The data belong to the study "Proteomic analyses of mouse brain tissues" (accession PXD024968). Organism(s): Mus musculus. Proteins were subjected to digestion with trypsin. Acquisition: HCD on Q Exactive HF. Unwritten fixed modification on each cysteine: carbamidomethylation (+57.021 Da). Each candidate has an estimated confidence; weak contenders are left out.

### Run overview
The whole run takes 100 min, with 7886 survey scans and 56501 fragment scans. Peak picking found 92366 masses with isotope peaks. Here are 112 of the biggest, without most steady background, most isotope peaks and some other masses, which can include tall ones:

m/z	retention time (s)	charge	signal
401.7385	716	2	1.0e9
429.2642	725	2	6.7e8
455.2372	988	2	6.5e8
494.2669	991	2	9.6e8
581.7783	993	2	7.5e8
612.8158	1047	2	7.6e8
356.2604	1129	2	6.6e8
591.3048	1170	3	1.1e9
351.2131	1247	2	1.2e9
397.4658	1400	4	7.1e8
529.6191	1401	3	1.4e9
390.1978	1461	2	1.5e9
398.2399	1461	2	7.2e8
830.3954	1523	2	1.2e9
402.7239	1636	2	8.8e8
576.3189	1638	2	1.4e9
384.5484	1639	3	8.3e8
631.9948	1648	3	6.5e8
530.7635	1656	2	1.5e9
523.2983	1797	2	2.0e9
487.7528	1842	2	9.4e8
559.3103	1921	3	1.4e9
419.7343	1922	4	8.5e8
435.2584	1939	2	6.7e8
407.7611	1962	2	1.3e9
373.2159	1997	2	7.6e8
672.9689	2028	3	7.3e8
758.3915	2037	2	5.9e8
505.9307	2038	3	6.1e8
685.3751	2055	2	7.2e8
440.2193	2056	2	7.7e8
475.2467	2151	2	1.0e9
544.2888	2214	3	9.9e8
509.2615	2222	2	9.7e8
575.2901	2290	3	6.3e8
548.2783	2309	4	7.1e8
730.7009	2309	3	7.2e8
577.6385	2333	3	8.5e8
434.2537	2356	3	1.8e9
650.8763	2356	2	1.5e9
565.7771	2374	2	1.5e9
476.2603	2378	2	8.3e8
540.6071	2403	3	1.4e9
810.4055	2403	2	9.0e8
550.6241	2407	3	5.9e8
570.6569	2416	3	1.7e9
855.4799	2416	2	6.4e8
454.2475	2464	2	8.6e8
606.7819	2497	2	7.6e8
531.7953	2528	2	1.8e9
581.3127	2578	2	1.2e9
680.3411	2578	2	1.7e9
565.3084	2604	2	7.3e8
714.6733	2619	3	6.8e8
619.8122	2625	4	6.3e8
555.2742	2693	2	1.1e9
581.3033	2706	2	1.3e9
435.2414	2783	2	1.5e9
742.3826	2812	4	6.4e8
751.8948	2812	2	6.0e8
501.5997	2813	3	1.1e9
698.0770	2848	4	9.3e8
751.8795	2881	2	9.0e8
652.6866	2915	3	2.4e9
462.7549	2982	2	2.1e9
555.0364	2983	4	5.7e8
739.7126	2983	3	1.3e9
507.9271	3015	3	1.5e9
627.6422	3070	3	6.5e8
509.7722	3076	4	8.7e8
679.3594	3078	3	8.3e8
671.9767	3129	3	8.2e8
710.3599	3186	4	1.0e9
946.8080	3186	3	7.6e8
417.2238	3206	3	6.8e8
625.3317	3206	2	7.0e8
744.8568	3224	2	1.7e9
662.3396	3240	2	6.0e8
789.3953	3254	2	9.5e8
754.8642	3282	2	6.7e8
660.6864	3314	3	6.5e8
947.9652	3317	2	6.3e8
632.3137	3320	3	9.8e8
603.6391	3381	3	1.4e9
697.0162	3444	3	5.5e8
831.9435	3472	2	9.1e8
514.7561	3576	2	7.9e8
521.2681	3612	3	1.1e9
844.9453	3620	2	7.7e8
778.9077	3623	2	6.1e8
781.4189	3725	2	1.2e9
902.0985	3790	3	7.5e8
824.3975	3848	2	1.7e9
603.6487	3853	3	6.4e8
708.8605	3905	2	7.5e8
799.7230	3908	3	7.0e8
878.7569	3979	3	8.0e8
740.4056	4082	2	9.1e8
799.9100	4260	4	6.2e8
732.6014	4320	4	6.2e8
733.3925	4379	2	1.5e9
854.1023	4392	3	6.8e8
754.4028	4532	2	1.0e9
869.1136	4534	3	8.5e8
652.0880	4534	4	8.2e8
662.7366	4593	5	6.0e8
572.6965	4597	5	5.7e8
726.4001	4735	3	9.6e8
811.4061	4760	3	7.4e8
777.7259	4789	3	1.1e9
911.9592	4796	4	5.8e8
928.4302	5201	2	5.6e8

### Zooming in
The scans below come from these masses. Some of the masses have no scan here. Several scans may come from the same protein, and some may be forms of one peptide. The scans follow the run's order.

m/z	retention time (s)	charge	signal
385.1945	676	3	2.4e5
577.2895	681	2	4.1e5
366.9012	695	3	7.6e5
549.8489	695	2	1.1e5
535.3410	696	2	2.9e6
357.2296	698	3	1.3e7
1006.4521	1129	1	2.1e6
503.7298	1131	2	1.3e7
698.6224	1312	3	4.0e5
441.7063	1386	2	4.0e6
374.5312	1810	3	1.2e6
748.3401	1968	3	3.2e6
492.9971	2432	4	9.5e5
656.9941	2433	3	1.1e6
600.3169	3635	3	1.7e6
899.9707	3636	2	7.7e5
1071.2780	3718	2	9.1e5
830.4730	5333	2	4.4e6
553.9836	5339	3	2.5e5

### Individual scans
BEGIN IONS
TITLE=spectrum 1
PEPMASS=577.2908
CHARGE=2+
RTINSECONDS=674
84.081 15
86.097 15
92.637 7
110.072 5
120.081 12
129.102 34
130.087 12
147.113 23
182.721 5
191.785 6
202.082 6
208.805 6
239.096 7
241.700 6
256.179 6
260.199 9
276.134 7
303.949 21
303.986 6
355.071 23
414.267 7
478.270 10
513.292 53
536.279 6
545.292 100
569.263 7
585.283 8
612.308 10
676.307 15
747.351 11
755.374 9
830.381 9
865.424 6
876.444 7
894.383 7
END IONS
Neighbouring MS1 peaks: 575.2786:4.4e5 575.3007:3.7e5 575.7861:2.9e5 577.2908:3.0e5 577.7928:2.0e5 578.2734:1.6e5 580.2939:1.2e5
Putative peptide: VRM(ox)SADAM(ox)LK - confident, 99%
From: Troponin I, fast skeletal muscle (Tnni2, P13412)
Matched peaks: 147.113 y1 +K, 260.199 y2 +L, 478.270 y4 +AM(ox), 256.179 b2 +VR, 676.307 b6, 747.351 b7 +A, 894.383 b8 +M(ox), 129.102 y1-H2O, 130.087 y1-NH3, 612.308 b6-CH4SO, 830.381 b8-CH4SO, 545.292 precursor-CH4SO++, 84.081 imm. K-NH3, 86.097 imm. L/I

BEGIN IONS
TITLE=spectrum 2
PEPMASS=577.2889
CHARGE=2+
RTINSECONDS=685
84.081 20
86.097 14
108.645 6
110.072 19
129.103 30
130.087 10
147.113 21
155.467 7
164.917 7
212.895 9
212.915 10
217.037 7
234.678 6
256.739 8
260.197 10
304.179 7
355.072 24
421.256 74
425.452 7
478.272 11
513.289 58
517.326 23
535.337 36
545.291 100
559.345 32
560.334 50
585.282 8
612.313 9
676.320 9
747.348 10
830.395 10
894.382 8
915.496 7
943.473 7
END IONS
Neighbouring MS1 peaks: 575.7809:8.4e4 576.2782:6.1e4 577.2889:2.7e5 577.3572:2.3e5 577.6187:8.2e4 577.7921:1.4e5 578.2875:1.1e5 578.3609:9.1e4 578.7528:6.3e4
The same precursor as scan 1 and at about the same time. Shared peaks include that scan's b7, b8, y1, y2 and y4.
Putative peptide: VRM(ox)SADAM(ox)LK - probable, 90%
From: Troponin I, fast skeletal muscle (Tnni2, P13412)
Matched peaks: 147.113 y1 +K, 260.197 y2 +L, 478.272 y4 +AM(ox), 747.348 b7, 894.382 b8 +M(ox), 129.103 y1-H2O, 130.087 y1-NH3, 612.313 b6-CH4SO, 943.473 b9-CH4SO, 545.291 precursor-CH4SO++, 84.081 imm. K-NH3, 86.097 imm. L/I

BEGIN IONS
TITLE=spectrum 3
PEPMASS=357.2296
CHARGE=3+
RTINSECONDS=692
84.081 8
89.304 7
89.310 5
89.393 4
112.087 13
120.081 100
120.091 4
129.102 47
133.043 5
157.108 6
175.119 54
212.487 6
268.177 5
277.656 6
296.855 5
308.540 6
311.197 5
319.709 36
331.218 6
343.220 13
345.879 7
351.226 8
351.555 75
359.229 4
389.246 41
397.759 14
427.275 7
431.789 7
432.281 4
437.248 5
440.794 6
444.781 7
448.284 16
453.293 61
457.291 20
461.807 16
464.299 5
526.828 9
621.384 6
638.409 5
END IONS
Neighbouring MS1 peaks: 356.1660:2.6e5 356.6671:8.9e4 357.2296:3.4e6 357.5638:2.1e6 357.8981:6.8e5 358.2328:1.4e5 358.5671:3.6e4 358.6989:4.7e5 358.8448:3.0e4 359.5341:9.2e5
Putative peptide: FKRPPLRR - confident, 99%
From: Troponin I, fast skeletal muscle (Tnni2, P13412) (or a close relative)
Matched peaks: 175.119 y1 +R, 331.218 y2 +R, 638.409 y5 +PPL, 319.709 y5++, 397.759 y6++ +R, 461.807 y7++ +K, 448.284 b7++, 157.108 y1-H2O, 427.275 y3-NH3, 621.384 y5-NH3, 311.197 y5-NH3++, 389.246 y6-NH3++, 453.293 y7-NH3++, 351.226 precursor-H2O+++, 351.555 precursor-NH3+++, 464.299 internal RPPL, 84.081 imm. K-NH3, 112.087 imm. R-NH3, 120.081 imm. F

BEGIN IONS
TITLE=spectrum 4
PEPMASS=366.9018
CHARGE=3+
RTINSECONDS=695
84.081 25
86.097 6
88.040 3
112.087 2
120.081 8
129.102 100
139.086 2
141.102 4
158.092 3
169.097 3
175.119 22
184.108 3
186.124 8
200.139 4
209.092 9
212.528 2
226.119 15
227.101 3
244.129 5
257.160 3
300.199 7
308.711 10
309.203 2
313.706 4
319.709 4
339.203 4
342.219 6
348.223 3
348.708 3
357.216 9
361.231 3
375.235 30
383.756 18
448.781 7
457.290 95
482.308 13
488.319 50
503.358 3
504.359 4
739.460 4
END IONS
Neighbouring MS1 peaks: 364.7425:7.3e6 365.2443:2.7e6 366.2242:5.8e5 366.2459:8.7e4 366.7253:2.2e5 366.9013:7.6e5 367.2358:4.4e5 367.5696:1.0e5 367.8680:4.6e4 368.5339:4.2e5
Putative peptide: GKFKRPPLR - confident, 99%
From: Troponin I, fast skeletal muscle (Tnni2, P13412) (or a close relative)
Matched peaks: 175.119 y1 +R, 482.308 y4 +PPL, 319.709 y5++ +R, 383.756 y6++ +K, 457.290 y7++ +F, 186.124 b2 +GK, 158.092 y1-NH3, 448.781 y7-NH3++, 169.097 b2-NH3, 84.081 imm. K-NH3, 86.097 imm. L/I, 112.087 imm. R-NH3, 120.081 imm. F

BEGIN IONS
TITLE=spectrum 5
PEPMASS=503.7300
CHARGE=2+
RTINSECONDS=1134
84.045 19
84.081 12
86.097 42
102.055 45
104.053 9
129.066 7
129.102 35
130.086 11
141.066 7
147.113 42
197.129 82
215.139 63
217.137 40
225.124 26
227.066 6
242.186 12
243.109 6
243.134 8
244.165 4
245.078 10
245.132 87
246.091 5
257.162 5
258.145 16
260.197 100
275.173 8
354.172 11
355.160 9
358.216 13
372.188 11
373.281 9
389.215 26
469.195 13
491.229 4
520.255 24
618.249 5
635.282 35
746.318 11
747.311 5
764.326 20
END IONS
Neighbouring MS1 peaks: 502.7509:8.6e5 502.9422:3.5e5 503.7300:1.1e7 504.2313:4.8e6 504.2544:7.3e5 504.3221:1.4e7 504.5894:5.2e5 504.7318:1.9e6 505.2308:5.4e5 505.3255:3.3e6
Putative peptide: ELEDMNQK - confident, 99%
From: Troponin I, fast skeletal muscle (Tnni2, P13412)
Matched peaks: 147.113 y1 +K, 275.173 y2 +Q, 389.215 y3 +N, 520.255 y4 +M, 635.282 y5 +D, 764.326 y6 +E, 243.134 b2 +EL, 618.249 b5 +EDM, 129.102 y1-H2O, 130.086 y1-NH3, 257.162 y2-H2O, 258.145 y2-NH3, 372.188 y3-NH3, 746.318 y6-H2O, 225.124 b2-H2O, 469.195 b4-H2O, 102.055 a1, 215.139 a2, 227.066 internal ED-H2O, 243.109 internal NQ, 245.078 internal ED, 246.091 internal MN, 84.045 imm. E-H2O, 84.081 imm. K-NH3, 86.097 imm. L/I, 104.053 imm. M

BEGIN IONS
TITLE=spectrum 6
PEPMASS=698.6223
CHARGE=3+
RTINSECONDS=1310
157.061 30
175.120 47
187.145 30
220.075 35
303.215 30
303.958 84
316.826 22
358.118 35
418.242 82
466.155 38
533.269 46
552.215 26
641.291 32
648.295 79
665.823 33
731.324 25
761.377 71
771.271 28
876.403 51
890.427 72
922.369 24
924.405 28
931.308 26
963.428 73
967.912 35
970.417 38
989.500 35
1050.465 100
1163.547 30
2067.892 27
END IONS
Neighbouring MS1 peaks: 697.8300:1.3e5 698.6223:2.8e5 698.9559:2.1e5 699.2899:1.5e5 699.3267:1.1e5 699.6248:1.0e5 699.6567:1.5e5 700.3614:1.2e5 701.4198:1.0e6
Putative peptide: CSQEEHCLSSDLDDDRK - confident, 99%
From: LIM and cysteine-rich domains protein 1 (Lmcd1, Q8VEE1)
Matched peaks: 303.215 y2 +RK, 418.242 y3 +D, 533.269 y4 +D, 648.295 y5 +D, 761.377 y6 +L, 876.403 y7 +D, 963.428 y8 +S, 1050.465 y9 +S, 1163.547 y10 +L, 771.271 b6, 931.308 b7 +C, 466.155 b7++, 358.118 b3-H2O, 220.075 a2

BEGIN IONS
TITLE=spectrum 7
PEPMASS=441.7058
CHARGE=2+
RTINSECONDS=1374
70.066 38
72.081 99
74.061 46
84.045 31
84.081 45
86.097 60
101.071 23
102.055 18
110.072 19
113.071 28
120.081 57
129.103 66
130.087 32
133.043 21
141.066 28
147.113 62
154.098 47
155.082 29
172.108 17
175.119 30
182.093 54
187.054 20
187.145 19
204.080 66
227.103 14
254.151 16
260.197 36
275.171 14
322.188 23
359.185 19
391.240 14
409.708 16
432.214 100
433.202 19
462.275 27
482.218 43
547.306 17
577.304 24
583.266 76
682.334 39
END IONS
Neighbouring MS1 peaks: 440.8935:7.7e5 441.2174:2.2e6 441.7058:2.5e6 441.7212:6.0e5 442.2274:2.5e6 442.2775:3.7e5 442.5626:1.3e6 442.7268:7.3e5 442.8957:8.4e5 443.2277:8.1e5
Putative peptide: M(ox)SADAMLK - confident, 99%
From: Troponin I, fast skeletal muscle (Tnni2, P13412)
Matched peaks: 147.113 y1 +K, 260.197 y2 +L, 391.240 y3 +M, 462.275 y4 +A, 577.304 y5 +D, 129.103 y1-H2O, 130.087 y1-NH3, 359.185 y7-H2O++, 409.708 precursor-CH4SO++, 84.081 imm. K-NH3, 86.097 imm. L/I

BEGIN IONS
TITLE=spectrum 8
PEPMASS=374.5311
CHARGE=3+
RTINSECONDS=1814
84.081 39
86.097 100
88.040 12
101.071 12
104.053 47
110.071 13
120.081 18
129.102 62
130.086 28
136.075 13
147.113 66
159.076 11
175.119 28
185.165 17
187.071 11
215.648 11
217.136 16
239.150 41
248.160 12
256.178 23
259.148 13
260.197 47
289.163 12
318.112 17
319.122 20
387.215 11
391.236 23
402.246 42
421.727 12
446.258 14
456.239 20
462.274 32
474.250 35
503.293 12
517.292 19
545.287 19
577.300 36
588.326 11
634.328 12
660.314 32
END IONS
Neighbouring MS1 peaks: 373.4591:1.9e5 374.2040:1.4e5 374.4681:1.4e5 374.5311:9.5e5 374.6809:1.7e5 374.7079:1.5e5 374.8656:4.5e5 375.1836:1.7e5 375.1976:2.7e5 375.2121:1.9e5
Relative to scan 1, the neutral mass is about 32.00 Da lighter. The peaks in common include scan 1's b2, y1 and y2.
Putative peptide: VRMSADAMLK - confident, 99%
From: Troponin I, fast skeletal muscle (Tnni2, P13412)
Matched peaks: 147.113 y1 +K, 260.197 y2 +L, 391.236 y3 +M, 462.274 y4 +A, 577.300 y5 +D, 256.178 b2 +VR, 387.215 b3 +M, 474.250 b4 +S, 545.287 b5 +A, 660.314 b6 +D, 129.102 y1-H2O, 130.086 y1-NH3, 239.150 b2-NH3, 120.081 b2-NH3++, 456.239 b4-H2O, 446.258 a4, 517.292 a5, 159.076 internal SA, 187.071 internal AD, 318.112 internal DAM, 84.081 imm. K-NH3, 86.097 imm. L/I, 88.040 imm. D, 104.053 imm. M

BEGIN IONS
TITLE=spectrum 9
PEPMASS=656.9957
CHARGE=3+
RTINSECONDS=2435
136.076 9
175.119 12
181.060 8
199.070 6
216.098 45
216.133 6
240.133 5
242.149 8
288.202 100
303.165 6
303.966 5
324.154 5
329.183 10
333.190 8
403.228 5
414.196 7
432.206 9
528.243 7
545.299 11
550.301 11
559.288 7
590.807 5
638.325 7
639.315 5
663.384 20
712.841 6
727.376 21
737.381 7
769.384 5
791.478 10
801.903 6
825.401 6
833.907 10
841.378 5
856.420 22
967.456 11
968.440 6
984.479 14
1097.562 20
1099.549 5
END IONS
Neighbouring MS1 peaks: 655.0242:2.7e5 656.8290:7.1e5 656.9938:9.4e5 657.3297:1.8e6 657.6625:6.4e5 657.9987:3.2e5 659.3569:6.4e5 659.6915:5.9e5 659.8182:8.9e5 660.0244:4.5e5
Putative peptide: SSKELEDM(ox)NQKLFDLR - confident, 99%
From: Troponin I, fast skeletal muscle (Tnni2, P13412)
Matched peaks: 175.119 y1 +R, 288.202 y2 +L, 403.228 y3 +D, 550.301 y4 +F, 663.384 y5 +L, 791.478 y6 +K, 590.807 y9++ +M(ox)NQ, 712.841 y11++ +ED, 769.384 y12++ +L, 833.907 y13++ +E, 303.165 b3 +SSK, 432.206 b4 +E, 545.299 b5 +L, 841.378 b14++, 639.315 y10-H2O++, 737.381 y12-CH4SO++, 801.903 y13-CH4SO++, 825.401 y13-NH3++, 414.196 b4-H2O, 216.133 internal SK

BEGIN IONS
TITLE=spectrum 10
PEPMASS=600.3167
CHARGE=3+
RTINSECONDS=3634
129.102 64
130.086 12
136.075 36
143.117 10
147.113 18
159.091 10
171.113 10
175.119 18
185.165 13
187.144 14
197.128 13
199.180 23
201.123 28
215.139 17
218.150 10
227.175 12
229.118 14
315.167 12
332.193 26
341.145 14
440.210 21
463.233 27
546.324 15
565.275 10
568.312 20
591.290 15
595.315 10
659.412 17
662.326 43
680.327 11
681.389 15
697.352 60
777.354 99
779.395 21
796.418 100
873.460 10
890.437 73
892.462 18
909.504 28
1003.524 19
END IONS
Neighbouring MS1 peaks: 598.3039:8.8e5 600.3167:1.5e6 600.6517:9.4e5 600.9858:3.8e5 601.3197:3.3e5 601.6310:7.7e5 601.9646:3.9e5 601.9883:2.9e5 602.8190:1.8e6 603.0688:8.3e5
Putative peptide: DLKPENVLLDAQMNAK - confident, 99%
From: 5'-AMP-activated protein kinase catalytic subunit alpha-2 (Prkaa2, Q8BRK8)
Matched peaks: 147.113 y1 +K, 218.150 y2 +A, 332.193 y3 +N, 463.233 y4 +M, 591.290 y5 +Q, 662.326 y6 +A, 777.354 y7 +D, 890.437 y8 +L, 1003.524 y9 +L, 229.118 b2 +DL, 697.352 b6, 796.418 b7 +V, 909.504 b8 +L, 129.102 y1-H2O, 130.086 y1-NH3, 315.167 y3-NH3, 680.327 b6-NH3, 779.395 b7-NH3, 201.123 a2, 199.180 internal LL-CO, 227.175 internal LL, 341.145 internal PEN

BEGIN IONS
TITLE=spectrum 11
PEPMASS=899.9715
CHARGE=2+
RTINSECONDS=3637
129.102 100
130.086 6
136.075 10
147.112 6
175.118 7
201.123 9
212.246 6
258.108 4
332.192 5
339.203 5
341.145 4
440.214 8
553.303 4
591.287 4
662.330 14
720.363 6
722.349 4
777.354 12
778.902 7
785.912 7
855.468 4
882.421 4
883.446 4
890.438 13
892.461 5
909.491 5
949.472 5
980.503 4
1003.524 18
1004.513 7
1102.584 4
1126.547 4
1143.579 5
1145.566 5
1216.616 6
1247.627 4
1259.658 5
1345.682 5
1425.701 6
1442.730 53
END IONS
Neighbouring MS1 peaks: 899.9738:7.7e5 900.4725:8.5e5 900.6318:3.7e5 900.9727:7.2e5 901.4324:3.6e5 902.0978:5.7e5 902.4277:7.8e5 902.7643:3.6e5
The same neutral mass as scan 10, at another charge and at about the same time. Shared peaks include scan 10's b8, y1, y3, y5, y6, y7, y8 and y9.
Putative peptide: DLKPENVLLDAQMNAK - confident, 99%
From: 5'-AMP-activated protein kinase catalytic subunit alpha-2 (Prkaa2, Q8BRK8)
Matched peaks: 147.112 y1 +K, 332.192 y3 +NA, 591.287 y5 +QM, 662.330 y6 +A, 777.354 y7 +D, 890.438 y8 +L, 1003.524 y9 +L, 1102.584 y10 +V, 1216.616 y11 +N, 1345.682 y12 +E, 1442.730 y13 +P, 785.912 y14++ +K, 909.491 b8, 129.102 y1-H2O, 130.086 y1-NH3, 1425.701 y13-NH3, 339.203 b3-H2O, 892.461 b8-NH3, 201.123 a2, 341.145 internal PEN, 440.214 internal PENV

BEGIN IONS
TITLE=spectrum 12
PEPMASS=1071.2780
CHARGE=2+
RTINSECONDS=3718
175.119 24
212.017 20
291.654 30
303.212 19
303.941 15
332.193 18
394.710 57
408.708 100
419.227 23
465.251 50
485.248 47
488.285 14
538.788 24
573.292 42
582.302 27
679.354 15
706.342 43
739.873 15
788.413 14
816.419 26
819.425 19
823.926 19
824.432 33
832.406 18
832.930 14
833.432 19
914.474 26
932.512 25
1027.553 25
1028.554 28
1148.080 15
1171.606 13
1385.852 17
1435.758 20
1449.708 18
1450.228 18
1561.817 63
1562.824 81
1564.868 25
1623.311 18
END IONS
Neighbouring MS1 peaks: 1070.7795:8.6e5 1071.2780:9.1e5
Putative peptide: no confident match

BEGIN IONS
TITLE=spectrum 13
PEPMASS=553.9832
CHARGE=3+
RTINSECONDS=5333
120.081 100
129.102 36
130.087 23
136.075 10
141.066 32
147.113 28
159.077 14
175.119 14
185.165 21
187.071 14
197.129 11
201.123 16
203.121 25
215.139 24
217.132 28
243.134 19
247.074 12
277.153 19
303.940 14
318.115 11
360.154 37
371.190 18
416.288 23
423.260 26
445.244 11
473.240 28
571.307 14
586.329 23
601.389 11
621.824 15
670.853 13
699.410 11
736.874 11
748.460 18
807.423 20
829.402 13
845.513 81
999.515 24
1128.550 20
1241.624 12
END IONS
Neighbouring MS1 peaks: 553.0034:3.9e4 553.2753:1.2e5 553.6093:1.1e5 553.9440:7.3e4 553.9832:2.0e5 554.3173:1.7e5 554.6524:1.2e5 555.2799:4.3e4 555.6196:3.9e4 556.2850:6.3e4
Putative peptide: IEQLSPFPFDLLLK - confident, 99%
From: 2-oxoglutarate dehydrogenase complex component E1 (Ogdh, Q60597)
Matched peaks: 147.113 y1 +K, 601.389 y5, 748.460 y6 +F, 845.513 y7 +P, 423.260 y7++, 243.134 b2 +IE, 371.190 b3 +Q, 571.307 b5 +LS, 129.102 y1-H2O, 130.087 y1-NH3, 215.139 a2, 201.123 internal LS, 360.154 internal PFD, 445.244 internal LSPF, 473.240 internal PFDL, 699.410 internal PFDLLL, 120.081 imm. F

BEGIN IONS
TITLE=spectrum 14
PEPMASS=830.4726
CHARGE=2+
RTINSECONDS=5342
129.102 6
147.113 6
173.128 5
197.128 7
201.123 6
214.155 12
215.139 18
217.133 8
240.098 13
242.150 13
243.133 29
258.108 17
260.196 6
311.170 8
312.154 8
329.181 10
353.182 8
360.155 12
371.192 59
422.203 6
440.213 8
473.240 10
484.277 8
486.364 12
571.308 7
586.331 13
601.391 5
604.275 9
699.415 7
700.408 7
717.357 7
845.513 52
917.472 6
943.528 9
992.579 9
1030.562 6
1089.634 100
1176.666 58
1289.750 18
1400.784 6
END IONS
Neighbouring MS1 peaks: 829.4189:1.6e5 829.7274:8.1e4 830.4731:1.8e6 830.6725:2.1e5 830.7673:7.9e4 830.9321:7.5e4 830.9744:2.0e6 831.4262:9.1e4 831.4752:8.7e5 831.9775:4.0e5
The same neutral mass as scan 13, at another charge and at about the same time. Recurring here: that scan's b2, b3, b5, y1, y5 and y7.
Putative peptide: IEQLSPFPFDLLLK - confident, 99%
From: 2-oxoglutarate dehydrogenase complex component E1 (Ogdh, Q60597)
Matched peaks: 147.113 y1 +K, 260.196 y2 +L, 486.364 y4 +LL, 601.391 y5 +D, 845.513 y7 +PF, 992.579 y8 +F, 1089.634 y9 +P, 1176.666 y10 +S, 1289.750 y11 +L, 243.133 b2 +IE, 371.192 b3 +Q, 484.277 b4 +L, 571.308 b5 +S, 129.102 y1-H2O, 1400.784 y12-NH3, 700.408 y12-H2O++, 353.182 b3-H2O, 215.139 a2, 173.128 internal LS-CO, 201.123 internal LS, 214.155 internal QL-CO, 240.098 internal EQ-H2O, 242.150 internal QL, 258.108 internal EQ, 311.170 internal QLS-H2O, 329.181 internal QLS, 360.155 internal PFD, 473.240 internal PFDL, 604.275 internal PFPFD, 717.357 internal PFPFDL

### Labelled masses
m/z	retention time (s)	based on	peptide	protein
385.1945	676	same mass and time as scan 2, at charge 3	VRM(ox)SADAM(ox)LK	Tnni2
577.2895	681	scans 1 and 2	VRM(ox)SADAM(ox)LK	Tnni2
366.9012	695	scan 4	GKFKRPPLR	Tnni2 (or a close relative)
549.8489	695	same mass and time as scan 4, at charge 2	GKFKRPPLR	Tnni2 (or a close relative)
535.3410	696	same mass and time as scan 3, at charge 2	FKRPPLRR	Tnni2 (or a close relative)
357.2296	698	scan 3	FKRPPLRR	Tnni2 (or a close relative)
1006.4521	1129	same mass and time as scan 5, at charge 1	ELEDMNQK	Tnni2
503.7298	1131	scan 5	ELEDMNQK	Tnni2
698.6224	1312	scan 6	CSQEEHCLSSDLDDDRK	Lmcd1
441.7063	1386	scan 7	M(ox)SADAMLK	Tnni2
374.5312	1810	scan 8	VRMSADAMLK	Tnni2
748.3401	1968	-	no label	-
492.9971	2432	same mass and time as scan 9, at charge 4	SSKELEDM(ox)NQKLFDLR	Tnni2
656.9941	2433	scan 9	SSKELEDM(ox)NQKLFDLR	Tnni2
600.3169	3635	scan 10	DLKPENVLLDAQMNAK	Prkaa2
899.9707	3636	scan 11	DLKPENVLLDAQMNAK	Prkaa2
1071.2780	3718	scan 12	no label	-
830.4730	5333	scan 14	IEQLSPFPFDLLLK	Ogdh
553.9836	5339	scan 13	IEQLSPFPFDLLLK	Ogdh

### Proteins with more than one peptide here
- Scans 1, 2, 3, 4, 5, 7, 8 and 9: 6 peptides of Troponin I, fast skeletal muscle (Tnni2, P13412). These scans cover residues 89-124 of its 182 residues. 2 of the peptides could also come from a close relative.